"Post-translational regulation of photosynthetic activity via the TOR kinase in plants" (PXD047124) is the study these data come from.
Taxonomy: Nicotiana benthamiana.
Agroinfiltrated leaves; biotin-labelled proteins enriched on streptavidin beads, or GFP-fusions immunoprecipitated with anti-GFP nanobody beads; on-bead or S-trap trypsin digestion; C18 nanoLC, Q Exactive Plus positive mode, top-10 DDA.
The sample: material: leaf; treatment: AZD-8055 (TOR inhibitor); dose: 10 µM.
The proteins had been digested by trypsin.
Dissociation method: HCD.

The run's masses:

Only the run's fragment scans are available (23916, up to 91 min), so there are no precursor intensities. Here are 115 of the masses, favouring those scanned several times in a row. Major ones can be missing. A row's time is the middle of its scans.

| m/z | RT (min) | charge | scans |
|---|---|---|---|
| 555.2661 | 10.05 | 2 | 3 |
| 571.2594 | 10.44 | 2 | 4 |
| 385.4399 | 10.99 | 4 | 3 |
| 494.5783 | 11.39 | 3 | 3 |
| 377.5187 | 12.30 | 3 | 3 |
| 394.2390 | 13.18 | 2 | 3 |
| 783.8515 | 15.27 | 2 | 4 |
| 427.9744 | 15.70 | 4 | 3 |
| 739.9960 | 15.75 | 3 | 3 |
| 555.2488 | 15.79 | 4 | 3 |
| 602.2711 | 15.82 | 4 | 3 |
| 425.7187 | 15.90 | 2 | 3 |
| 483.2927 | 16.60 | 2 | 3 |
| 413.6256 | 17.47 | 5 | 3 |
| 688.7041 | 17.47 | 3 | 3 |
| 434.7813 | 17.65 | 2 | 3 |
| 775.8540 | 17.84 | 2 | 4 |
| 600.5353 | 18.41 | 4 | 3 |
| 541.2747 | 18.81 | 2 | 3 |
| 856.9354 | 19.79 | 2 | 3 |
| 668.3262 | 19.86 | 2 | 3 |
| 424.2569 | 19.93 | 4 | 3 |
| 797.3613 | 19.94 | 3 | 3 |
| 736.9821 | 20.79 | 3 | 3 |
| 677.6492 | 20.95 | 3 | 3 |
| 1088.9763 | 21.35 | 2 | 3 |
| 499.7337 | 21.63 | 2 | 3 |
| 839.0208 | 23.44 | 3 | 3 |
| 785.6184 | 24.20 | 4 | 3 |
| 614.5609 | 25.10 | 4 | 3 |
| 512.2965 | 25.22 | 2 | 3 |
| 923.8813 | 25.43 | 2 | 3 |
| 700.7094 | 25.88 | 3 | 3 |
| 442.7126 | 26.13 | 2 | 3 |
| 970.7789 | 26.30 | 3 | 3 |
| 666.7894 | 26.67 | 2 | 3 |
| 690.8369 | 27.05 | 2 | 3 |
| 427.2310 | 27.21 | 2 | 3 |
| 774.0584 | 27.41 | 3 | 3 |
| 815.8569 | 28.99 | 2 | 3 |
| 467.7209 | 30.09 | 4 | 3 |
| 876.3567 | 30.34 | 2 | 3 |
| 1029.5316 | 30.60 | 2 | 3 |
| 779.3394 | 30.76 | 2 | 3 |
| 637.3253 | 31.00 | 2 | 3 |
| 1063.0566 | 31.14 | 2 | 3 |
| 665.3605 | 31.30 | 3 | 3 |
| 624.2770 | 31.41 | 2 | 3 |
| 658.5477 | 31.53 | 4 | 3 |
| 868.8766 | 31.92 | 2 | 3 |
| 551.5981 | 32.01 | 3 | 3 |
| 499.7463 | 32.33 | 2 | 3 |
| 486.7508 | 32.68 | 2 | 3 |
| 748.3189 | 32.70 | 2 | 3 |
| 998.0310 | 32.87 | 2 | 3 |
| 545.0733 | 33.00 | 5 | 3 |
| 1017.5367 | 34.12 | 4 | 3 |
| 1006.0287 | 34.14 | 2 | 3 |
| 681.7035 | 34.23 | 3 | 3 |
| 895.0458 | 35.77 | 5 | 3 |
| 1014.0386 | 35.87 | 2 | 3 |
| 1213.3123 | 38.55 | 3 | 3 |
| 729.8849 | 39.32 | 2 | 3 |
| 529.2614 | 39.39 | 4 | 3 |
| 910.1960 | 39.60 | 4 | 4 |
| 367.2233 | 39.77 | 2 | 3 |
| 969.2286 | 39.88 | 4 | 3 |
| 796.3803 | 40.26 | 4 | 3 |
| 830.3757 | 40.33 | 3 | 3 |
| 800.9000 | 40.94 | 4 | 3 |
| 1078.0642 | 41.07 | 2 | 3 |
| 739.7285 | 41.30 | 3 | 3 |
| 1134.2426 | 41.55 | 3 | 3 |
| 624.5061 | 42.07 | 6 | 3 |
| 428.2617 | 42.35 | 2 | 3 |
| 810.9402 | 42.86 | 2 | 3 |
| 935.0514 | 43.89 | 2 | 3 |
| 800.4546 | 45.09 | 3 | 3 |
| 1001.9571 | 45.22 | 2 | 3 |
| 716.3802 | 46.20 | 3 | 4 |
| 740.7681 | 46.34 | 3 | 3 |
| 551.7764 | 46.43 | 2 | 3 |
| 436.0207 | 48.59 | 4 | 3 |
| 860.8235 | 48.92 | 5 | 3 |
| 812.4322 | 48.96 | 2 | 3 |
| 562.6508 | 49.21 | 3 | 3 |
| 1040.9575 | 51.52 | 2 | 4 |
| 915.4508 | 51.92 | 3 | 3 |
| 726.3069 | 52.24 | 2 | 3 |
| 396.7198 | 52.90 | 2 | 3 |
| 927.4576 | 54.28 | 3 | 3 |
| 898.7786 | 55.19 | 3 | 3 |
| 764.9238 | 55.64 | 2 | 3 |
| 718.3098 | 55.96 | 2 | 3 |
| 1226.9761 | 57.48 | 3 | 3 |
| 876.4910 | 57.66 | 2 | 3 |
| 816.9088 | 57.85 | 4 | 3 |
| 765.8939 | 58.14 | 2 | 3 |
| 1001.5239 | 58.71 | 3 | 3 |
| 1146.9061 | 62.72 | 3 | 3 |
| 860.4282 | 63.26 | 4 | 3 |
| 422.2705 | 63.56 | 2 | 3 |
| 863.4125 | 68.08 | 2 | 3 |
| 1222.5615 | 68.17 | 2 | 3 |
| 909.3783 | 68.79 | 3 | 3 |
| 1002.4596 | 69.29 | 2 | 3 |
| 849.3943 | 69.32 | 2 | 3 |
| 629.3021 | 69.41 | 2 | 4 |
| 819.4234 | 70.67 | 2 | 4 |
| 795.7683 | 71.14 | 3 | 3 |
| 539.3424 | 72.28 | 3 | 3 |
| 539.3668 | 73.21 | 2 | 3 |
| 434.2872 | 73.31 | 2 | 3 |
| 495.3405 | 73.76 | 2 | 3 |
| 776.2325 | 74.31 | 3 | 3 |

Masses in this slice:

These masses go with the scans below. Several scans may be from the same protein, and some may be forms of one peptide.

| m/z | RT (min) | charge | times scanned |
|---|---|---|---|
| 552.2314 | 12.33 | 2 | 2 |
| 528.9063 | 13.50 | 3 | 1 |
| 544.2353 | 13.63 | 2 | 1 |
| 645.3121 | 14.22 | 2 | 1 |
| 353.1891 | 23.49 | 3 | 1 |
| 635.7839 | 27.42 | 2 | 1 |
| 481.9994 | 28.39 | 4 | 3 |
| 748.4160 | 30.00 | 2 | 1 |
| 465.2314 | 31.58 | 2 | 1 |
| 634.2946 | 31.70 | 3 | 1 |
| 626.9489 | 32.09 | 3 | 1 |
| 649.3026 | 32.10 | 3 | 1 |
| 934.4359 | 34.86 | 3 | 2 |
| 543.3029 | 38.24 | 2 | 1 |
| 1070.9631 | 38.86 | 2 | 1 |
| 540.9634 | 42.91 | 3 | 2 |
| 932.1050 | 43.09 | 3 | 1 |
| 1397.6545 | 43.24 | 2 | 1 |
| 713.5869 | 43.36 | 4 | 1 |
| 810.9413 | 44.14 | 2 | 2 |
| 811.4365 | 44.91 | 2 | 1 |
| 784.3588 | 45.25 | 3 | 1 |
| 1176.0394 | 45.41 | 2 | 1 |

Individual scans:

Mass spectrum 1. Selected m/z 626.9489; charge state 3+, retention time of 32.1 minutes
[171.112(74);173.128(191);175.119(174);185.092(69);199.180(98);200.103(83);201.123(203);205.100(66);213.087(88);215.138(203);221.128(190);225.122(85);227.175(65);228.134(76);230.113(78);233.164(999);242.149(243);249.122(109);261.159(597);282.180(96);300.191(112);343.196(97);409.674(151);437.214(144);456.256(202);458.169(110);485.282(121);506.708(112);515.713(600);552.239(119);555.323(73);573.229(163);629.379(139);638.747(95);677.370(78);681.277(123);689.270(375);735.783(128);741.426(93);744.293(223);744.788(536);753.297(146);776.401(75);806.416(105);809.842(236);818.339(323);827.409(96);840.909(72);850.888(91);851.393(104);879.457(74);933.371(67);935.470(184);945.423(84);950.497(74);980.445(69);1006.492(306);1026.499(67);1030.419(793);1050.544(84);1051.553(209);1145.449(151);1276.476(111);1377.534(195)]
What each peak is: 437.21 = y3 +RFD, 552.24 = y4 +D, 681.28 = y5 +E, 818.34 = y6 +H, 409.67 = y6²⁺, 933.37 = y7 +D, 1030.42 = y8 +P, 515.71 = y8²⁺, 1145.45 = y9 +D, 573.23 = y9²⁺, 1276.48 = y10 +M, 638.75 = y10²⁺, 1377.53 = y11 +T, 689.27 = y11²⁺, 753.30 = y12²⁺ +Q, 809.84 = y13²⁺ +I, 261.16 = b2 +LF, 506.71 = y8-H2O²⁺, 744.29 = y12-H2O²⁺, 744.79 = y12-NH3²⁺, 233.16 = a2, 185.09 = internal DP-CO, 213.09 = internal DP, 230.11 = internal QT, 242.15 = internal IQ, 343.20 = internal IQT
Ranking:
* LFIQTMDPDHEDRFD | confident
From: Catalase (CAT1, C6FFS2, Nicotiana benthamiana)

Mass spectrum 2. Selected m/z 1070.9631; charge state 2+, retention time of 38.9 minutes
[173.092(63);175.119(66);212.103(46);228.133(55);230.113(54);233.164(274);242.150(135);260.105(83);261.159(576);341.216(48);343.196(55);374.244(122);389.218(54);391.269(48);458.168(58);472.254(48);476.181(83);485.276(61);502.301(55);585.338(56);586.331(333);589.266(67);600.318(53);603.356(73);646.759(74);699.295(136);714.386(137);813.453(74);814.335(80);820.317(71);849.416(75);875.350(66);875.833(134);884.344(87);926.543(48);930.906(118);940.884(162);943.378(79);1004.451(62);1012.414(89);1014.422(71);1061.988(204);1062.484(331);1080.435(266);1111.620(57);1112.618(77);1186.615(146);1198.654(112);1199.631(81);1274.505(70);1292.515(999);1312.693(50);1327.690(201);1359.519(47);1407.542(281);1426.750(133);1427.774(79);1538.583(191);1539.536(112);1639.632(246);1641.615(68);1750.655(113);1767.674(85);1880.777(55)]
Compared with scan 1, this peptide measures about 262.09 Da heavier. Recurring here: scan 1's b2. Moved by the same mass, divided by the ion's charge: that scan's y4 to 814.34 (y6 here), y5 to 943.38 (y7 here), y6 to 1080.44 (y8 here), y8 to 1292.52 (y10 here), y8²⁺ to 646.76 (y10²⁺ here).
What each peak is: 814.34 = y6, 943.38 = y7 +E, 1080.44 = y8 +H, 1292.52 = y10 +PD, 646.76 = y10²⁺, 1407.54 = y11 +D, 1538.58 = y12 +M, 1639.63 = y13 +T, 820.32 = y13²⁺, 1767.67 = y14 +Q, 884.34 = y14²⁺, 1880.78 = y15 +I, 940.88 = y15²⁺, 1014.42 = y16²⁺ +F, 261.16 = b2 +LF, 374.24 = b3 +I, 502.30 = b4 +Q, 849.42 = b7 +TMD, 930.91 = b15²⁺, 1004.45 = b16²⁺ +F, 1274.51 = y10-H2O, 1750.66 = y14-NH3, 875.35 = y14-H2O²⁺, 875.83 = y14-NH3²⁺, 485.28 = b4-NH3, 585.34 = b5-H2O, 233.16 = a2, 212.10 = internal QT-H2O, 230.11 = internal QT, 242.15 = internal IQ, 343.20 = internal IQT, 389.22 = internal FIQ, 476.18 = internal QTMD
Ranking:
* LFIQTMDPDHEDRFDFD | confident
From: Catalase (CAT1, C6FFS2, Nicotiana benthamiana)

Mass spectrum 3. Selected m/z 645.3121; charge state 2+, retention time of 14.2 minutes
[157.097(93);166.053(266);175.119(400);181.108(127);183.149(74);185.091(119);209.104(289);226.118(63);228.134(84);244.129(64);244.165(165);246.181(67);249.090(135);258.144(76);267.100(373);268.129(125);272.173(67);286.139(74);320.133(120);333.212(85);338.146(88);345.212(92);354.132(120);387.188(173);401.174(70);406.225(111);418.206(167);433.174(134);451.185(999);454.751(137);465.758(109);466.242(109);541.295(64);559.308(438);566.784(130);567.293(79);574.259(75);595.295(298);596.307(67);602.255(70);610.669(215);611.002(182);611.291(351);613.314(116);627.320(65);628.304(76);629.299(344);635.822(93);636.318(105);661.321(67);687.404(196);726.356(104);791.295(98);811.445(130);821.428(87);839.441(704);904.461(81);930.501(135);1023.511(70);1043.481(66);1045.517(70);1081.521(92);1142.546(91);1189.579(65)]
What each peak is: 166.05 = y1 +M[+15.9949], 267.10 = y2 +T, 354.13 = y3 +S, 451.19 = y4 +P, 661.32 = y6 +PI, 1081.52 = y9 +EKY, 209.10 = b2 +HA, 338.15 = b3 +E, 466.24 = b4 +K, 629.30 = b5 +Y, 726.36 = b6 +P, 839.44 = b7 +I, 249.09 = y2-H2O, 387.19 = y4-CH4SO, 433.17 = y4-H2O, 320.13 = b3-H2O, 611.29 = b5-H2O, 821.43 = b7-H2O, 181.11 = a2, 811.45 = a7, 613.31 = parent-CH4SO²⁺, 157.10 = internal PS-CO, 185.09 = internal PS, 258.14 = internal EK, 268.13 = internal PST-H2O, 286.14 = internal PST
Ranking:
* HAEKYPIPSTM[+15.9949] | confident
From: Catalase (CAT1, C6FFS2, Nicotiana benthamiana)

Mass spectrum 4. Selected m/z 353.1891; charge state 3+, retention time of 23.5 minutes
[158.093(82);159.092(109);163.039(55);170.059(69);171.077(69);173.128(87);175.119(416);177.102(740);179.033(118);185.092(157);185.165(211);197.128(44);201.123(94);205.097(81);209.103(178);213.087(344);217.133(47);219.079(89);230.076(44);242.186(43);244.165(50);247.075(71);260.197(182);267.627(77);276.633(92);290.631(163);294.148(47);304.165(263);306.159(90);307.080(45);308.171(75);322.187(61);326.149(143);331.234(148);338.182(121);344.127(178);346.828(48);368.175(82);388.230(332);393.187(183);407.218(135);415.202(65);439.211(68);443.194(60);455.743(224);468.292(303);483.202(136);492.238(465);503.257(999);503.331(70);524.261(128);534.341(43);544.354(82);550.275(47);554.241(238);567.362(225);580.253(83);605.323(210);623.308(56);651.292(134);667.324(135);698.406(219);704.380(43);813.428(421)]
What each peak is: 260.20 = y2 +LK, 331.23 = y3 +A, 468.29 = y4 +H, 567.36 = y5 +V, 698.41 = y6 +M, 813.43 = y7 +D, 407.22 = y7²⁺, 455.74 = y8²⁺ +P, 304.17 = y8³⁺, 242.19 = y2-H2O, 217.13 = a2
Ranking:
* FPDMVHALK | confident
From: Catalase (CAT1, C6FFS2, Nicotiana benthamiana)

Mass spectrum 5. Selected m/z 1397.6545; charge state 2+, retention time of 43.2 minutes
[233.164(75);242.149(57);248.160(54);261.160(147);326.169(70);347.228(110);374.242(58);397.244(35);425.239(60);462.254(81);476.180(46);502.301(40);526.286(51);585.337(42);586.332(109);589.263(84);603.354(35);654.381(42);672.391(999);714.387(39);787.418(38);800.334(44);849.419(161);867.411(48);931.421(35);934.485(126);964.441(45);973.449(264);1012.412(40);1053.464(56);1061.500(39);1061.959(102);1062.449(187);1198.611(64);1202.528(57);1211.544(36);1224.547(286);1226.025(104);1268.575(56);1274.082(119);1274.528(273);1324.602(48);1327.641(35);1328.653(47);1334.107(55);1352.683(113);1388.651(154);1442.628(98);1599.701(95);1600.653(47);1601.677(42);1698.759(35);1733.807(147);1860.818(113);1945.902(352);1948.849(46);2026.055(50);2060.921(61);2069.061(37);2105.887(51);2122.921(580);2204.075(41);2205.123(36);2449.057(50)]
Against scan 2, the neutral mass is about 653.38 Da heavier. Shared peaks include scan 2's b2, b3, b4 and b7. Shifted by that mass, divided by the ion's charge: scan 2's y8 to 1733.81 (y14 here), y10 to 1945.90 (y16 here), y10²⁺ to 973.45 (y16²⁺ here), y11 to 2060.92 (y17 here).
What each peak is: 248.16 = y2 +TK, 347.23 = y3 +V, 462.25 = y4 +D, 672.39 = y6 +PL, 787.42 = y7 +D, 934.49 = y8 +F, 1352.68 = y11 +RFD, 1733.81 = y14 +HED, 867.41 = y14²⁺, 1945.90 = y16 +PD, 973.45 = y16²⁺, 2060.92 = y17 +D, 261.16 = b2 +LF, 374.24 = b3 +I, 502.30 = b4 +Q, 603.35 = b5 +T, 849.42 = b7 +MD, 1061.50 = b9 +PD, 1442.63 = b12 +HED, 1860.82 = b15 +RFD, 2122.92 = b17 +FD, 1061.96 = b17²⁺, 1224.55 = b20²⁺ +PLD, 1274.08 = b21²⁺ +V, 1324.60 = b22²⁺ +T, 654.38 = y6-H2O, 964.44 = y16-H2O²⁺, 1202.53 = y20-NH3²⁺, 585.34 = b5-H2O, 2105.89 = b17-NH3, 233.16 = a2, 1388.65 = parent-H2O²⁺, 242.15 = internal IQ, 326.17 = internal DPL, 425.24 = internal PLDV, 476.18 = internal QTMD, 526.29 = internal PLDVT
Ranking:
* LFIQTMDPDHEDRFDFDPLDVTK | confident
From: Catalase (CAT1, C6FFS2, Nicotiana benthamiana)

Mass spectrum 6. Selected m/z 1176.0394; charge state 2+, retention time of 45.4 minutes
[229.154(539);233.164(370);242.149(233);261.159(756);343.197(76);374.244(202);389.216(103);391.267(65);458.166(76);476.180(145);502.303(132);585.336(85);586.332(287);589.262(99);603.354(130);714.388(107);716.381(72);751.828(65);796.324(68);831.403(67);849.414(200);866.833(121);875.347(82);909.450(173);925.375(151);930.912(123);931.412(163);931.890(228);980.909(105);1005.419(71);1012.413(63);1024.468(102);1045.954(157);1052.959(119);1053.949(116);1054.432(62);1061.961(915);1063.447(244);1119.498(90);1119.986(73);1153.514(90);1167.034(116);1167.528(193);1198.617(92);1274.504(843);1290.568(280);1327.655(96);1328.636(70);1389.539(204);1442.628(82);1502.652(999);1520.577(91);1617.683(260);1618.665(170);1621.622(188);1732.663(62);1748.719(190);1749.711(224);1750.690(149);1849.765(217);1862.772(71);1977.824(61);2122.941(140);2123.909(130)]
Relative to scan 2, the neutral mass is about 210.15 Da heavier. Recurring here: scan 2's b2, b3, b4, b7 and b15²⁺. Moved by the same mass, divided by the ion's charge: that scan's y6 to 1024.47 (y8 here), y7 to 1153.51 (y9 here), y8 to 1290.57 (y10 here), y10 to 1502.65 (y12 here), y10²⁺ to 751.83 (y12²⁺ here).
What each peak is: 229.15 = y2 +PL, 909.45 = y7, 1024.47 = y8 +D, 1153.51 = y9 +E, 1290.57 = y10 +H, 1502.65 = y12 +PD, 751.83 = y12²⁺, 1617.68 = y13 +D, 1748.72 = y14 +M, 1849.77 = y15 +T, 925.38 = y15²⁺, 1977.82 = y16 +Q, 1045.95 = y17²⁺ +I, 1119.50 = y18²⁺ +F, 261.16 = b2 +LF, 374.24 = b3 +I, 502.30 = b4 +Q, 603.35 = b5 +T, 849.41 = b7 +MD, 1442.63 = b12, 930.91 = b15²⁺ +RFD, 2122.94 = b17 +FD, 1061.96 = b17²⁺, 980.91 = y16-NH3²⁺, 585.34 = b5-H2O, 586.33 = b5-NH3, 716.38 = b6-H2O, 831.40 = b7-H2O, 1052.96 = b17-H2O²⁺, 233.16 = a2, 1167.03 = parent-H2O²⁺, 1167.53 = parent-NH3²⁺, 242.15 = internal IQ, 343.20 = internal IQT, 389.22 = internal FIQ, 476.18 = internal QTMD, 931.41 = b15²⁺ 13C, 1749.71 = y14 13C
Ranking:
* LFIQTMDPDHEDRFDFDPL | confident
From: Catalase (CAT1, C6FFS2, Nicotiana benthamiana)

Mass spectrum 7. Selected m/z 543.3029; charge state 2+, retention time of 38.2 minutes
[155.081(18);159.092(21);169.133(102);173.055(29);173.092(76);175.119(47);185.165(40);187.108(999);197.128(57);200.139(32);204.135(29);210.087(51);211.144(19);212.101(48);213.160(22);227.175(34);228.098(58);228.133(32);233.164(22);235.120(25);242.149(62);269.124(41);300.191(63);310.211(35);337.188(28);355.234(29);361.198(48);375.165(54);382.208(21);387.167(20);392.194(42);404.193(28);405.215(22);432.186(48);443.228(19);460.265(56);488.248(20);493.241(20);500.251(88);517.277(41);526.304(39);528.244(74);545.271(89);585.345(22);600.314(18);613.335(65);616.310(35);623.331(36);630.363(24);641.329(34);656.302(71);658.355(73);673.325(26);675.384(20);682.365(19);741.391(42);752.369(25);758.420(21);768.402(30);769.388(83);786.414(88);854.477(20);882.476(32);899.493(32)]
What each peak is: 187.11 = y2 +PA, 300.19 = y3 +L, 382.21 = b4, 545.27 = b5 +Y, 658.36 = b6 +L, 786.41 = b7 +Q, 899.49 = b8 +L, 528.24 = b5-NH3, 641.33 = b6-NH3, 768.40 = b7-H2O, 769.39 = b7-NH3, 882.48 = b8-NH3, 517.28 = a5, 630.36 = a6, 758.42 = a7, 155.08 = internal GP, 211.14 = internal LP, 212.10 = internal PN, 242.15 = internal LQ, 269.12 = internal GPN, 355.23 = internal LQL, 375.17 = internal PNY, 405.22 = internal YLQ, 432.19 = internal GPNY, 488.25 = internal PNYL, 616.31 = internal PNYLQ
Ranking:
* LGPNYLQLPA | confident
From: Catalase (CAT1, C6FFS2, Nicotiana benthamiana)

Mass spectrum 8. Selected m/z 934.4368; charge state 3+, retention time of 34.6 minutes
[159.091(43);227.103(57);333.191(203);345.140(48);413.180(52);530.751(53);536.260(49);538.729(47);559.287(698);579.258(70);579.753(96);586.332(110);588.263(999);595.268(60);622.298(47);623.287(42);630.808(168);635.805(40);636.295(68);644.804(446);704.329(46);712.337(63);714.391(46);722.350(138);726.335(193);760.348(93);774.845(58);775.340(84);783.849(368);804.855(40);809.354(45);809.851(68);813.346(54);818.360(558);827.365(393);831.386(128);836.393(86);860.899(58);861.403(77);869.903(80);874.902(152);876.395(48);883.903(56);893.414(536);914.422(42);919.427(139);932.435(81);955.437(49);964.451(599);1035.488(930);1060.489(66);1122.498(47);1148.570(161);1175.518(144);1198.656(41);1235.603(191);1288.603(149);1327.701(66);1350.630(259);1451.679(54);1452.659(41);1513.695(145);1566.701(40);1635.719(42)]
What each peak is: 333.19 = y2 +WK, 559.29 = y4 +PE, 722.35 = y5 +Y, 836.39 = y6 +N, 893.41 = y7 +G, 964.45 = y8 +A, 1035.49 = y9 +A, 1148.57 = y10 +I, 1235.60 = y11 +S, 1350.63 = y12 +D, 1513.70 = y13 +Y, 536.26 = b6, 623.29 = b7 +S, 760.35 = b8 +H, 831.39 = b9 +A, 932.44 = b10 +T, 1060.49 = b11 +Q, 530.75 = b11²⁺, 1175.52 = b12 +D, 588.26 = b12²⁺, 1288.60 = b13 +L, 644.80 = b13²⁺, 726.34 = b14²⁺ +Y, 1566.70 = b15 +D, 783.85 = b15²⁺, 827.37 = b16²⁺ +S, 883.90 = b17²⁺ +I, 919.43 = b18²⁺ +A, 876.40 = y7-NH3, 914.42 = b10-H2O, 579.26 = b12-H2O²⁺, 579.75 = b12-NH3²⁺, 635.81 = b13-H2O²⁺, 636.30 = b13-NH3²⁺, 774.85 = b15-H2O²⁺, 775.34 = b15-NH3²⁺, 1635.72 = b16-H2O, 818.36 = b16-H2O²⁺, 874.90 = b17-H2O²⁺, 227.10 = internal PE, 345.14 = internal TQD, 413.18 = internal PEW, 159.09 = W immonium
Ranking:
* VGGANHSHATQDLYDSIAAGNYPEWK | confident
From: Catalase (CAT1, C6FFS2, Nicotiana benthamiana)

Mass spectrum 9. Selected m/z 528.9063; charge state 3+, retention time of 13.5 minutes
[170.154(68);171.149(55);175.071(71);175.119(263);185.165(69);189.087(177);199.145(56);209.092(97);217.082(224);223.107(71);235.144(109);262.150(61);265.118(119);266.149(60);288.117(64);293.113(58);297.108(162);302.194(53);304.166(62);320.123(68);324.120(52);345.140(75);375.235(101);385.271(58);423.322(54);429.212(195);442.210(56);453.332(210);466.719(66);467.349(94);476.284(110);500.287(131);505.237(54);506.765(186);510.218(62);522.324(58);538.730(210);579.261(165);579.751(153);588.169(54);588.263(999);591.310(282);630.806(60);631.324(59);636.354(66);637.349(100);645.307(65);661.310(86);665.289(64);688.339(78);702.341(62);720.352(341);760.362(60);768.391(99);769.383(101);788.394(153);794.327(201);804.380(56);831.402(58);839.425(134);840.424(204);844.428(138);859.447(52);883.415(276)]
Relative to scan 8, the neutral mass is about 1216.59 Da lighter. Shared peaks include scan 8's b8 and b12²⁺. Shifted by that mass: that scan's y13 to 297.11 (y2 here).
What each peak is: 297.11 = y2 +YD, 760.36 = b8, 466.72 = b10²⁺ +AT, 588.26 = b12²⁺ +QD, 579.26 = b12-H2O²⁺, 579.75 = b12-NH3²⁺, 345.14 = internal TQD
Ranking:
* VGGANHSHATQDLYD | likely
From: Catalase (CAT1, C6FFS2, Nicotiana benthamiana), if the peptide is right

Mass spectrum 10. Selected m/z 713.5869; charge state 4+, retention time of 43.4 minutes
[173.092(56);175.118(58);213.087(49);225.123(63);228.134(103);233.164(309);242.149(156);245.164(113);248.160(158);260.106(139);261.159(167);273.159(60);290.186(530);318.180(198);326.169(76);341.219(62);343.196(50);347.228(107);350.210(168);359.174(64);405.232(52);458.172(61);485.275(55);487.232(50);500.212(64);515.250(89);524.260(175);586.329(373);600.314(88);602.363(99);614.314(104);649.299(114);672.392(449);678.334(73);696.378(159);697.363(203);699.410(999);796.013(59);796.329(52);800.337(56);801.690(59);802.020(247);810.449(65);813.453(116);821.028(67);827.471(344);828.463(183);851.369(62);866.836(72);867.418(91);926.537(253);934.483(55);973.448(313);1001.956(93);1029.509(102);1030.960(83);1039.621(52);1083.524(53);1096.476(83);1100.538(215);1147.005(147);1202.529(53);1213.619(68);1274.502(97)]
What each peak is: 248.16 = y2 +TK, 347.23 = y3 +V, 672.39 = y6 +PLD, 934.48 = y8 +FD, 973.45 = y16²⁺, 649.30 = y16³⁺, 1030.96 = y17²⁺ +D, 1096.48 = y18²⁺ +M, 1147.01 = y19²⁺ +T, 318.18 = b2 +[+57.0215]-LF, 1202.53 = y20-NH3²⁺, 290.19 = a2, 326.17 = internal DPL, 343.20 = internal IQT
Ranking:
* [+57.0215]-LFIQTMDPDHEDRFDFDPLDVTK | unlikely
From: Catalase (CAT1, C6FFS2, Nicotiana benthamiana), if the peptide is right

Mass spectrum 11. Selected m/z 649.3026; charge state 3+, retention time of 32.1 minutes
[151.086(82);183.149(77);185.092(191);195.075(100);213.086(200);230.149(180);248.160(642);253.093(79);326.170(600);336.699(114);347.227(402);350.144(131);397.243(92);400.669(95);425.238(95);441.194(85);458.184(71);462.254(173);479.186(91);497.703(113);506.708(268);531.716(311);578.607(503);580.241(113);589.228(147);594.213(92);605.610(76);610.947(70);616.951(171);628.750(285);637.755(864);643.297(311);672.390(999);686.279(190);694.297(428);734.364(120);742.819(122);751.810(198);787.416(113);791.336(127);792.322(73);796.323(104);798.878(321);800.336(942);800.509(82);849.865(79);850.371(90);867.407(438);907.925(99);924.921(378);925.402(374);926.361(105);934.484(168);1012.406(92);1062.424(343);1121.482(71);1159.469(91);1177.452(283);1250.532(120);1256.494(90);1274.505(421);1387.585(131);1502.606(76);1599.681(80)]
Compared with scan 5, this peptide measures about 848.41 Da lighter. Recurring here: scan 5's y2, y3, y4, y6, y7, y8 and y14²⁺. Shifted by that mass, divided by the ion's charge: that scan's b9 to 213.09 (b2 here), b12 to 594.21 (b5 here), b15 to 1012.41 (b8 here), b17 to 1274.51 (b10 here), b17²⁺ to 637.76 (b10²⁺ here).
What each peak is: 248.16 = y2 +TK, 347.23 = y3 +V, 462.25 = y4 +D, 672.39 = y6 +PL, 336.70 = y6²⁺, 787.42 = y7 +D, 934.48 = y8 +F, 734.36 = y12²⁺, 798.88 = y13²⁺ +E, 867.41 = y14²⁺ +H, 578.61 = y14³⁺, 924.92 = y15²⁺ +D, 616.95 = y15³⁺, 213.09 = b2 +PD, 350.14 = b3 +H, 479.19 = b4 +E, 594.21 = b5 +D, 1012.41 = b8 +RFD, 506.71 = b8²⁺, 1159.47 = b9 +F, 580.24 = b9²⁺, 1274.51 = b10 +D, 637.76 = b10²⁺, 686.28 = b11²⁺ +P, 742.82 = b12²⁺ +L, 800.34 = b13²⁺ +D, 849.87 = b14²⁺ +V, 230.15 = y2-H2O, 195.08 = b2-H2O, 497.70 = b8-H2O²⁺, 1256.49 = b10-H2O, 628.75 = b10-H2O²⁺, 791.34 = b13-H2O²⁺, 185.09 = a2, 643.30 = parent-H2O³⁺, 253.09 = internal DH, 326.17 = internal DPL, 425.24 = internal PLDV, 441.19 = internal DPLD, 850.37 = b14²⁺ 13C
Ranking:
* PDHEDRFDFDPLDVTK | confident
From: Catalase (CAT1, C6FFS2, Nicotiana benthamiana)

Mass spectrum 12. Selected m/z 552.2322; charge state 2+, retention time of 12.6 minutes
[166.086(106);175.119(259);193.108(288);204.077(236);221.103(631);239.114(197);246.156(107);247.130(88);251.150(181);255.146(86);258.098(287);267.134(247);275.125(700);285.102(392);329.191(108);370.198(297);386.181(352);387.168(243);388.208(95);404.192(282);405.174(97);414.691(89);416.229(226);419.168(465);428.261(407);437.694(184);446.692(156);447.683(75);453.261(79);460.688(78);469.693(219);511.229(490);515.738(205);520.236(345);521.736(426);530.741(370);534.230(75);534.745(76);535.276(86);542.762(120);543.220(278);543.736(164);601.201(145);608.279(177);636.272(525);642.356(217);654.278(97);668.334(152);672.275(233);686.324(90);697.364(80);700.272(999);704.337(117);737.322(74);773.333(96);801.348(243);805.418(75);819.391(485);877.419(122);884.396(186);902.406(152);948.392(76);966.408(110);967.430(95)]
What each peak is: 166.09 = y1 +F, 267.13 = y2 +T, 404.19 = y3 +H, 704.34 = y7, 285.10 = b2 +HM[+15.9949], 601.20 = b6, 700.27 = b7 +V, 419.17 = b8²⁺ +H, 469.69 = b9²⁺ +T, 386.18 = y3-H2O, 686.32 = y7-H2O, 801.35 = y8-H2O, 902.41 = y9-CH4SO, 948.39 = y9-H2O, 221.10 = b2-CH4SO, 636.27 = b7-CH4SO, 773.33 = b8-CH4SO, 460.69 = b9-H2O²⁺, 672.28 = a7, 520.24 = parent-CH4SO²⁺
Ranking:
* HM[+15.9949]DGSGVHTF | confident
From: Catalase (CAT1, C6FFS2, Nicotiana benthamiana)

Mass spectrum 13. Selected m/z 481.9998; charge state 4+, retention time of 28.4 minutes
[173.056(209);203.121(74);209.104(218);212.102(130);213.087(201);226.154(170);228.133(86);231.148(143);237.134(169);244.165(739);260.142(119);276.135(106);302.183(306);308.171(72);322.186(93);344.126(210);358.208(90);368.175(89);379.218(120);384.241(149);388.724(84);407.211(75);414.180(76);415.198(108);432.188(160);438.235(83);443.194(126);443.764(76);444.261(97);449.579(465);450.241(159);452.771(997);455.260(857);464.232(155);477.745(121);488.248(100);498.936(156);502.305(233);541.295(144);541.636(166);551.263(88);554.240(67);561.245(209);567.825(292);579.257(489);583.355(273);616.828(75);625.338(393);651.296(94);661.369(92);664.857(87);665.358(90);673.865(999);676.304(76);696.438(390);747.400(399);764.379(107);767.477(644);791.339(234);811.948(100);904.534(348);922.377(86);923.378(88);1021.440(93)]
What each peak is: 244.17 = y2 +PK, 358.21 = y3 +N, 455.26 = y4 +P, 228.13 = y4²⁺, 583.36 = y5 +K, 696.44 = y6 +L, 767.48 = y7 +A, 384.24 = y7²⁺, 904.53 = y8 +H, 452.77 = y8²⁺, 302.18 = y8³⁺, 502.31 = y9²⁺ +V, 567.83 = y10²⁺ +M, 625.34 = y11²⁺ +D, 673.87 = y12²⁺ +P, 449.58 = y12³⁺, 747.40 = y13²⁺ +F, 541.30 = y14³⁺ +K, 173.06 = b2 +DG, 432.19 = b4 +MK, 579.26 = b5 +F, 676.30 = b6 +P, 791.34 = b7 +D, 922.38 = b8 +M, 1021.44 = b9 +V, 226.15 = y2-H2O, 438.24 = y4-NH3, 444.26 = y8-NH3²⁺, 616.83 = y11-NH3²⁺, 664.86 = y12-H2O²⁺, 414.18 = b4-H2O, 561.25 = b5-H2O, 551.26 = a5, 477.75 = parent-NH3⁴⁺, 209.10 = internal HA, 212.10 = internal PN, 213.09 = internal PD, 237.13 = internal VH, 260.14 = internal MK, 308.17 = internal VHA, 322.19 = internal HAL, 344.13 = internal PDM, 368.18 = internal MVH, 407.21 = internal MKF, 443.19 = internal PDMV, 464.23 = internal GMKF, 488.25 = internal KFPD, 665.36 = y12-H2O²⁺ 13C, 923.38 = b8 13C
Ranking:
* DGMKFPDMVHALKPNPK | confident
From: Catalase (CAT1, C6FFS2, Nicotiana benthamiana)

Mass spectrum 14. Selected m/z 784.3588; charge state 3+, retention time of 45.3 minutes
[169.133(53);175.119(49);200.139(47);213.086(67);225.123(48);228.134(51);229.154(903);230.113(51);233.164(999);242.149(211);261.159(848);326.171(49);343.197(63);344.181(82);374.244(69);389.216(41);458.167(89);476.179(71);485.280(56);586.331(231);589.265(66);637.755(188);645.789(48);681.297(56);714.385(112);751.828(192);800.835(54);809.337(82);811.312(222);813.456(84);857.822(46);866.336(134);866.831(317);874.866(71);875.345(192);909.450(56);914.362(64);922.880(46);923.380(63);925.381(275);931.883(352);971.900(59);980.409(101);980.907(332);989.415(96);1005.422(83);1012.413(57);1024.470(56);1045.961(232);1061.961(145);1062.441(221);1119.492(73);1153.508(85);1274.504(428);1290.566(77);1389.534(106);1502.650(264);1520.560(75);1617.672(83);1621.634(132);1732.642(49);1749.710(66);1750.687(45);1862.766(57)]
The same neutral mass as scan 6, in a different charge state and at about the same time. The peaks in common include that scan's y9, y10, y12, y12²⁺, y13, y15²⁺, y17²⁺ and y18²⁺.
What each peak is: 229.15 = y2 +PL, 344.18 = y3 +D, 909.45 = y7, 1024.47 = y8 +D, 1153.51 = y9 +E, 1290.57 = y10 +H, 645.79 = y10²⁺, 1502.65 = y12 +PD, 751.83 = y12²⁺, 1617.67 = y13 +D, 809.34 = y13²⁺, 874.87 = y14²⁺ +M, 925.38 = y15²⁺ +T, 989.42 = y16²⁺ +Q, 1045.96 = y17²⁺ +I, 1119.49 = y18²⁺ +F, 261.16 = b2 +LF, 374.24 = b3 +I, 1061.96 = b17²⁺, 326.17 = y3-H2O, 800.84 = y13-NH3²⁺, 866.34 = y14-NH3²⁺, 980.41 = y16-H2O²⁺, 980.91 = y16-NH3²⁺, 485.28 = b4-NH3, 586.33 = b5-NH3, 233.16 = a2, 213.09 = internal DP, 230.11 = internal QT, 242.15 = internal IQ, 343.20 = internal IQT, 389.22 = internal FIQ, 476.18 = internal QTMD
Ranking:
* LFIQTMDPDHEDRFDFDPL | confident
From: Catalase (CAT1, C6FFS2, Nicotiana benthamiana)

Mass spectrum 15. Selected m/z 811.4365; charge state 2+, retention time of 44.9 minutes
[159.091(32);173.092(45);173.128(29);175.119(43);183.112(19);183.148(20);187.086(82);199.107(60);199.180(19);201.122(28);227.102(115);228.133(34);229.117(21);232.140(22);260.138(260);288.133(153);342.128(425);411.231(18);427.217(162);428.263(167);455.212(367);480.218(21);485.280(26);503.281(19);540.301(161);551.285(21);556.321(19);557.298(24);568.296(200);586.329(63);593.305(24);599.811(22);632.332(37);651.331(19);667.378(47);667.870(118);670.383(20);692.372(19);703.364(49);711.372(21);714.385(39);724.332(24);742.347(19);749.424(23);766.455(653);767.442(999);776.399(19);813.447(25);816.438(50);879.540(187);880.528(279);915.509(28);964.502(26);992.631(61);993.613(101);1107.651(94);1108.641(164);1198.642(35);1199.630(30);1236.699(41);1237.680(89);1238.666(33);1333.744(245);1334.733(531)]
What each peak is: 175.12 = y1 +R, 232.14 = y2 +G, 428.26 = y4 +PV, 557.30 = y5 +Q[+0.9840], 670.38 = y6 +L, 767.44 = y7 +P, 880.53 = y8 +L, 993.61 = y9 +I, 1108.64 = y10 +D, 1237.68 = y11 +E, 1334.73 = y12 +P, 667.87 = y12²⁺, 288.13 = b2 +TW, 742.35 = b6, 411.23 = y4-NH3, 724.33 = b6-H2O, 260.14 = a2, 199.11 = internal PE-CO, 201.12 = internal DI-CO, 227.10 = internal PE, 229.12 = internal DI, 342.13 = internal PED, 455.21 = internal PEDI, 568.30 = internal PEDIL, 159.09 = W immonium
Ranking:
* TWPEDILPLQ[+0.9840]PVGR | probable
* TWPEDILPLQPVGR isolated at M+1 | unlikely
The extra dalton could be deamidation or an isotope peak.
From: Catalase (CAT1, C6FFS2, Nicotiana benthamiana)

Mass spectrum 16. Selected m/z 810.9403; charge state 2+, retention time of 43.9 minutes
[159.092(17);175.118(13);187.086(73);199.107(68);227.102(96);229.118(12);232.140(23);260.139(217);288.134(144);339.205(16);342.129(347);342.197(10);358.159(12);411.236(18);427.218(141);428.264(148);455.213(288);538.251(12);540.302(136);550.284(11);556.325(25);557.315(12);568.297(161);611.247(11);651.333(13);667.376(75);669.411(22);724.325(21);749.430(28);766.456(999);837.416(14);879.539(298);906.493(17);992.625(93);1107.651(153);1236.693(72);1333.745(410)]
Compared with scan 15, this peptide measures about 0.99 Da lighter. Shared peaks include scan 15's b2, y1, y2 and y4. Moved by the same mass: scan 15's y7 to 766.46, y8 to 879.54, y9 to 992.63, y10 to 1107.65, y11 to 1236.69.
What each peak is: 175.12 = y1 +R, 232.14 = y2 +G, 428.26 = y4 +PV, 556.33 = y5 +Q, 766.46 = y7 +PL, 879.54 = y8 +L, 992.63 = y9 +I, 1107.65 = y10 +D, 1236.69 = y11 +E, 1333.75 = y12 +P, 667.38 = y12²⁺, 288.13 = b2 +TW, 411.24 = y4-NH3, 749.43 = y7-NH3, 611.25 = b5-H2O, 724.33 = b6-H2O, 837.42 = b7-H2O, 260.14 = a2, 199.11 = internal PE-CO, 227.10 = internal PE, 229.12 = internal DI, 339.21 = internal PLQ, 342.13 = internal PED, 358.16 = internal EDI, 455.21 = internal PEDI, 568.30 = internal PEDIL, 159.09 = W immonium
Ranking:
* TWPEDILPLQPVGR | confident
From: Catalase (CAT1, C6FFS2, Nicotiana benthamiana)

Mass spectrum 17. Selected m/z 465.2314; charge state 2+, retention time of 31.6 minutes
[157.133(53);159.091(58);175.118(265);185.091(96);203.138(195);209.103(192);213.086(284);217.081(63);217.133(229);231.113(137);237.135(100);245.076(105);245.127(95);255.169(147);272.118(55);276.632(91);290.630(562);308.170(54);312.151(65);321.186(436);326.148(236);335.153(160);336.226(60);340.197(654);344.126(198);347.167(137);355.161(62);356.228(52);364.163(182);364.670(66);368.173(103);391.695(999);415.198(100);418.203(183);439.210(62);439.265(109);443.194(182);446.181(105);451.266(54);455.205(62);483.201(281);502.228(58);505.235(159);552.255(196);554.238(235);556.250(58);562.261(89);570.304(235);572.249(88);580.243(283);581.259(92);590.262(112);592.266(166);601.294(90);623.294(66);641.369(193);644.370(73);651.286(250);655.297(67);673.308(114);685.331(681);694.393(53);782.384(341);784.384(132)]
Against scan 4, this peptide measures about 128.10 Da lighter. Moved by the same mass: scan 4's y3 to 203.14 (y2 here), y4 to 340.20 (y3 here), y5 to 439.27 (y4 here), y6 to 570.30 (y5 here), y7 to 685.33 (y6 here).
What each peak is: 203.14 = y2 +AL, 340.20 = y3 +H, 439.27 = y4 +V, 570.30 = y5 +M, 685.33 = y6 +D, 782.38 = y7 +P, 391.70 = y7²⁺, 245.13 = b2 +FP, 590.26 = b5 +DMV, 364.16 = b6²⁺ +H, 572.25 = b5-H2O, 355.16 = b6-H2O²⁺, 217.13 = a2, 308.17 = internal VHA, 344.13 = internal PDM, 368.17 = internal MVH, 439.21 = internal MVHA, 443.19 = internal PDMV, 483.20 = internal DMVH, 651.29 = internal PDMVHA
Ranking:
* FPDMVHAL | confident
From: Catalase (CAT1, C6FFS2, Nicotiana benthamiana)

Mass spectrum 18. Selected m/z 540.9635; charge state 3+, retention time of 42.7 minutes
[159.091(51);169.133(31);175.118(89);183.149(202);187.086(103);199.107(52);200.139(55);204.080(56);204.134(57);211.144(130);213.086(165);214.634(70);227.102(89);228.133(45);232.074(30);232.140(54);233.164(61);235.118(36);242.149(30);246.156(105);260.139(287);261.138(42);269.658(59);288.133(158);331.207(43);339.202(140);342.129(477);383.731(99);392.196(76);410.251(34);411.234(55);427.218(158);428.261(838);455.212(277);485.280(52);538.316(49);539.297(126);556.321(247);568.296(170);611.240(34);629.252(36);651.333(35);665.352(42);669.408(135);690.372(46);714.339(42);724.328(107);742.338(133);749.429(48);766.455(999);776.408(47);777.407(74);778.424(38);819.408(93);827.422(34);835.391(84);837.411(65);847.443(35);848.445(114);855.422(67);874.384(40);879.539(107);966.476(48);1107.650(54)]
The same neutral mass as scan 16, in a different charge state. Shared peaks include scan 16's b2, y1, y2, y4, y5, y7, y8 and y10.
What each peak is: 175.12 = y1 +R, 232.14 = y2 +G, 331.21 = y3 +V, 428.26 = y4 +P, 214.63 = y4²⁺, 556.32 = y5 +Q, 669.41 = y6 +L, 766.46 = y7 +P, 383.73 = y7²⁺, 879.54 = y8 +L, 1107.65 = y10 +DI, 288.13 = b2 +TW, 629.25 = b5 +PED, 742.34 = b6 +I, 855.42 = b7 +L, 410.25 = y4-H2O, 411.23 = y4-NH3, 539.30 = y5-NH3, 749.43 = y7-NH3, 611.24 = b5-H2O, 724.33 = b6-H2O, 837.41 = b7-H2O, 260.14 = a2, 714.34 = a6, 827.42 = a7, 183.15 = internal LP-CO, 199.11 = internal PE-CO, 211.14 = internal LP, 227.10 = internal PE, 242.15 = internal LQ, 339.20 = internal PLQ, 342.13 = internal PED, 455.21 = internal PEDI, 568.30 = internal PEDIL, 665.35 = internal PEDILP, 159.09 = W immonium
Ranking:
* TWPEDILPLQPVGR | confident
From: Catalase (CAT1, C6FFS2, Nicotiana benthamiana)

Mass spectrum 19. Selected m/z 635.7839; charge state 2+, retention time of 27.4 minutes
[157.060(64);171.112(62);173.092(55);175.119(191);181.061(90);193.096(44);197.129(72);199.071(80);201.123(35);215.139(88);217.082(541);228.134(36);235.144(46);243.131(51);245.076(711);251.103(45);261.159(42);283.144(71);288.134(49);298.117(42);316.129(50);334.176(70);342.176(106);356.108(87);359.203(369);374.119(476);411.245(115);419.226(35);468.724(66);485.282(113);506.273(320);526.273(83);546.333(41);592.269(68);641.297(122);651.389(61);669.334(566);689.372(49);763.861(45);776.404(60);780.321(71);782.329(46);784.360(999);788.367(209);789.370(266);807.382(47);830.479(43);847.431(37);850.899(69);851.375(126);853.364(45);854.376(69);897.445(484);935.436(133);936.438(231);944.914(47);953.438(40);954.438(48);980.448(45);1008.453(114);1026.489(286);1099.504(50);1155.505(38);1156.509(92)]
What each peak is: 175.12 = y1 +R, 359.20 = y3 +PS, 506.27 = y4 +F, 669.33 = y5 +Y, 784.36 = y6 +D, 897.45 = y7 +I, 1026.49 = y8 +E, 245.08 = b2 +DE, 374.12 = b3 +E, 342.18 = y3-NH3, 356.11 = b3-H2O, 217.08 = a2, 215.14 = internal EI-CO, 243.13 = internal EI
Ranking:
* DEEIDYFPSR | confident
From: Catalase (CAT1, C6FFS2, Nicotiana benthamiana)

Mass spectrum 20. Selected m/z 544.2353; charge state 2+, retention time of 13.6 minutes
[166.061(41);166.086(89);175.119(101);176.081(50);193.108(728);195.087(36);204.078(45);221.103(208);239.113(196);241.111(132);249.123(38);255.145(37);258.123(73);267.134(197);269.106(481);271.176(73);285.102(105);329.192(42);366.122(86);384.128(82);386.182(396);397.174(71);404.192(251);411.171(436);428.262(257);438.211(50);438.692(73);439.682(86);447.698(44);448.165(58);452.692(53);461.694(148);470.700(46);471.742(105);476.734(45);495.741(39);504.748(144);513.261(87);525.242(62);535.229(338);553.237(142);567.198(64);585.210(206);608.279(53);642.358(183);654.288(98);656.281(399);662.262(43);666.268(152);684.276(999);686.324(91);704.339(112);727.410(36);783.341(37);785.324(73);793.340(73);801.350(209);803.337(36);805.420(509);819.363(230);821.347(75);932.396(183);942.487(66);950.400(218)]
Compared with scan 12, this peptide measures about 15.99 Da lighter. The peaks in common include scan 12's y1, y2, y3 and y7. Moved by the same mass, divided by the ion's charge: scan 12's b2 to 269.11, b6 to 585.21, b7 to 684.28, b8²⁺ to 411.17, b9²⁺ to 461.69.
What each peak is: 166.09 = y1 +F, 267.13 = y2 +T, 404.19 = y3 +H, 704.34 = y7, 819.36 = y8 +D, 950.40 = y9 +M, 269.11 = b2 +HM, 585.21 = b6, 684.28 = b7 +V, 411.17 = b8²⁺ +H, 461.69 = b9²⁺ +T, 249.12 = y2-H2O, 386.18 = y3-H2O, 686.32 = y7-H2O, 801.35 = y8-H2O, 932.40 = y9-H2O, 366.12 = b3-H2O, 567.20 = b6-H2O, 666.27 = b7-H2O, 452.69 = b9-H2O²⁺, 241.11 = a2, 656.28 = a7, 535.23 = parent-H2O²⁺, 221.10 = internal HT-H2O, 239.11 = internal HT
Ranking:
* HMDGSGVHTF | confident
From: Catalase (CAT1, C6FFS2, Nicotiana benthamiana)

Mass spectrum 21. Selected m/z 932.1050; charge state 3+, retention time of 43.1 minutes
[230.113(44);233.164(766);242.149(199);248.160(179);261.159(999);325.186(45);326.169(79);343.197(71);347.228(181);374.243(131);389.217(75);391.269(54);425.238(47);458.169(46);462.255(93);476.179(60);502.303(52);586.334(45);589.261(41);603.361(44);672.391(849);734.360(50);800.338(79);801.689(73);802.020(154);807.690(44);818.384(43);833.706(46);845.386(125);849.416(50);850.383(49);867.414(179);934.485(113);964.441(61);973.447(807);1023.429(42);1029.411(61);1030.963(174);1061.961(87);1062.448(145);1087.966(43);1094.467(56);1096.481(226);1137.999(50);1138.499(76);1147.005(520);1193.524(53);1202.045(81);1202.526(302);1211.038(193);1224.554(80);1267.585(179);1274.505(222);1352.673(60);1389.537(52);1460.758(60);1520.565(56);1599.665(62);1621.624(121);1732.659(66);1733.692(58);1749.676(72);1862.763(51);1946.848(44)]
Same neutral mass as scan 5, at another charge and at about the same time. Recurring here: that scan's y2, y3, y4, y6, y8, y11, y14²⁺ and y16²⁺.
What each peak is: 248.16 = y2 +TK, 347.23 = y3 +V, 462.26 = y4 +D, 672.39 = y6 +PL, 934.49 = y8 +FD, 1352.67 = y11 +RFD, 734.36 = y12²⁺ +D, 867.41 = y14²⁺ +HE, 973.45 = y16²⁺ +PD, 1030.96 = y17²⁺ +D, 1096.48 = y18²⁺ +M, 1147.01 = y19²⁺ +T, 1211.04 = y20²⁺ +Q, 807.69 = y20³⁺, 1267.59 = y21²⁺ +I, 845.39 = y21³⁺, 261.16 = b2 +LF, 374.24 = b3 +I, 502.30 = b4 +Q, 849.42 = b7 +TMD, 1061.96 = b17²⁺, 964.44 = y16-H2O²⁺, 1087.97 = y18-NH3²⁺, 1138.00 = y19-H2O²⁺, 1138.50 = y19-NH3²⁺, 1202.53 = y20-NH3²⁺, 233.16 = a2, 230.11 = internal QT, 242.15 = internal IQ, 325.19 = internal IQT-H2O, 326.17 = internal DPL, 343.20 = internal IQT, 389.22 = internal FIQ, 425.24 = internal PLDV, 476.18 = internal QTMD
Ranking:
* LFIQTMDPDHEDRFDFDPLDVTK | confident
From: Catalase (CAT1, C6FFS2, Nicotiana benthamiana)

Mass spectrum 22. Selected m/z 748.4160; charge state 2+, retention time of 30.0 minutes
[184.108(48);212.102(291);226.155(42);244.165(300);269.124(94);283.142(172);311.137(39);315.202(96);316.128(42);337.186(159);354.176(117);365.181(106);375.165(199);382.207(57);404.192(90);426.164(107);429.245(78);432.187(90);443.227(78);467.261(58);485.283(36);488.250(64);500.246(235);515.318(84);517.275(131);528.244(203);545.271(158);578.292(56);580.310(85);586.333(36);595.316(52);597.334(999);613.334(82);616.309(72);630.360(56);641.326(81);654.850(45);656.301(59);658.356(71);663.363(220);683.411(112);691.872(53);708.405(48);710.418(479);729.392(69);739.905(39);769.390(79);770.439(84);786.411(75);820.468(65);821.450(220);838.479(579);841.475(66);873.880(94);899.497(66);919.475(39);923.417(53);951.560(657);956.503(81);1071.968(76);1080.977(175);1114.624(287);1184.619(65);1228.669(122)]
Relative to scan 7, the neutral mass is about 410.23 Da heavier. The peaks in common include scan 7's b4, b5, b6, b7 and b8. Moved by the same mass: scan 7's y2 to 597.33 (y6 here), y3 to 710.42 (y7 here).
What each peak is: 244.17 = y2 +PK, 315.20 = y3 +A, 429.25 = y4 +N, 597.33 = y6 +PA, 710.42 = y7 +L, 838.48 = y8 +Q, 951.56 = y9 +L, 1114.62 = y10 +Y, 1228.67 = y11 +N, 663.36 = y12²⁺ +P, 691.87 = y13²⁺ +G, 382.21 = b4, 545.27 = b5 +Y, 658.36 = b6 +L, 786.41 = b7 +Q, 899.50 = b8 +L, 226.16 = y2-H2O, 580.31 = y6-NH3, 821.45 = y8-NH3, 654.85 = y12-NH3²⁺, 365.18 = b4-NH3, 528.24 = b5-NH3, 641.33 = b6-NH3, 769.39 = b7-NH3, 517.28 = a5, 630.36 = a6, 739.91 = parent-NH3²⁺, 184.11 = internal PN-CO, 212.10 = internal PN, 269.12 = internal GPN, 354.18 = internal PANA, 375.17 = internal PNY, 432.19 = internal GPNY, 488.25 = internal PNYL, 616.31 = internal PNYLQ, 729.39 = internal PNYLQL
Ranking:
* LGPNYLQLPANAPK | confident
From: Catalase (CAT1, C6FFS2, Nicotiana benthamiana)

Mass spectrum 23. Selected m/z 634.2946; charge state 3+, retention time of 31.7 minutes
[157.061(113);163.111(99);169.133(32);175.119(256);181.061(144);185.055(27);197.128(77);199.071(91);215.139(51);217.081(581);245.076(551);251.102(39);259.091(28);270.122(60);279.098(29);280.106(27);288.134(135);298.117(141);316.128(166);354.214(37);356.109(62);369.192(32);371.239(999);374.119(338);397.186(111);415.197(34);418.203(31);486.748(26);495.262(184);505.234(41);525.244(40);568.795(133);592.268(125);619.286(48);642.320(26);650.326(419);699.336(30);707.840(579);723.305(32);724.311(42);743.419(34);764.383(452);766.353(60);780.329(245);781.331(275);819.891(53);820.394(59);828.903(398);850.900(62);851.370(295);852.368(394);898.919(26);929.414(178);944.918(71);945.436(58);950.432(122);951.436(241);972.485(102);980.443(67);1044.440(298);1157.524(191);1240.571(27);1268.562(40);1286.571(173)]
Compared with scan 19, this peptide measures about 630.31 Da heavier. Recurring here: scan 19's b2, b3 and y1.
What each peak is: 175.12 = y1 +R, 371.24 = y3 +PV, 495.26 = y8²⁺, 568.80 = y9²⁺ +F, 650.33 = y10²⁺ +Y, 707.84 = y11²⁺ +D, 764.38 = y12²⁺ +I, 828.90 = y13²⁺ +E, 245.08 = b2 +DE, 374.12 = b3 +E, 354.21 = y3-NH3, 972.49 = y8-NH3, 486.75 = y8-NH3²⁺, 819.89 = y13-H2O²⁺, 820.39 = y13-NH3²⁺, 356.11 = b3-H2O, 217.08 = a2, 169.13 = internal PV-CO, 197.13 = internal PV, 251.10 = internal DY-CO, 259.09 = internal EE, 279.10 = internal DY, 619.29 = internal PSRYD
Ranking:
* DEEIDYFPSRYDPVR | confident
From: Catalase (CAT1, C6FFS2, Nicotiana benthamiana)

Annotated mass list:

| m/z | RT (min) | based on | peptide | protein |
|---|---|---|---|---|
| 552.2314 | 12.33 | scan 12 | HM[+15.9949]DGSGVHTF | CAT1 |
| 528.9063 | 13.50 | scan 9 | VGGANHSHATQDLYD (uncertain) | CAT1, if the peptide is right |
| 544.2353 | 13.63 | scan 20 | HMDGSGVHTF | CAT1 |
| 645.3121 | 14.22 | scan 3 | HAEKYPIPSTM[+15.9949] | CAT1 |
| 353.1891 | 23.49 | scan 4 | FPDMVHALK | CAT1 |
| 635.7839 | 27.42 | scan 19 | DEEIDYFPSR | CAT1 |
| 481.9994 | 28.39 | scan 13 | DGMKFPDMVHALKPNPK | CAT1 |
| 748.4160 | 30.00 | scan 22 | LGPNYLQLPANAPK | CAT1 |
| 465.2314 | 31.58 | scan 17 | FPDMVHAL | CAT1 |
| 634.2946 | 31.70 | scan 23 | DEEIDYFPSRYDPVR | CAT1 |
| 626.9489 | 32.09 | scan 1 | LFIQTMDPDHEDRFD | CAT1 |
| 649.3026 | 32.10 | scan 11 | PDHEDRFDFDPLDVTK | CAT1 |
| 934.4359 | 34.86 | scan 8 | VGGANHSHATQDLYDSIAAGNYPEWK | CAT1 |
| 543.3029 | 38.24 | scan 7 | LGPNYLQLPA | CAT1 |
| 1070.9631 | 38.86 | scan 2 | LFIQTMDPDHEDRFDFD | CAT1 |
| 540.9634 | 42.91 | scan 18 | TWPEDILPLQPVGR | CAT1 |
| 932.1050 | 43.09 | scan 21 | LFIQTMDPDHEDRFDFDPLDVTK | CAT1 |
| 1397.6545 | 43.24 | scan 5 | LFIQTMDPDHEDRFDFDPLDVTK | CAT1 |
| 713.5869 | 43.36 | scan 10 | [+57.0215]-LFIQTMDPDHEDRFDFDPLDVTK (only a guess) | CAT1, if the peptide is right |
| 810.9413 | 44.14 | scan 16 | TWPEDILPLQPVGR | CAT1 |
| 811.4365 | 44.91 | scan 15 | TWPEDILPLQ[+0.9840]PVGR | CAT1 |
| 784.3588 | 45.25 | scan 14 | LFIQTMDPDHEDRFDFDPL | CAT1 |
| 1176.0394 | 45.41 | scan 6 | LFIQTMDPDHEDRFDFDPL | CAT1 |

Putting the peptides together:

- Scans 1, 2, 3, 4, 5, 6, 7, 8, 11, 12, 13, 14, 15, 16, 17, 18, 19, 20, 21, 22 and 23: 16 peptides of Catalase (CAT1, C6FFS2, Nicotiana benthamiana). These scans cover residues 147-163, 201-210, 243-305, 356-369 and 387-412 of its 492 residues. Scans 9 and 10 may belong here too.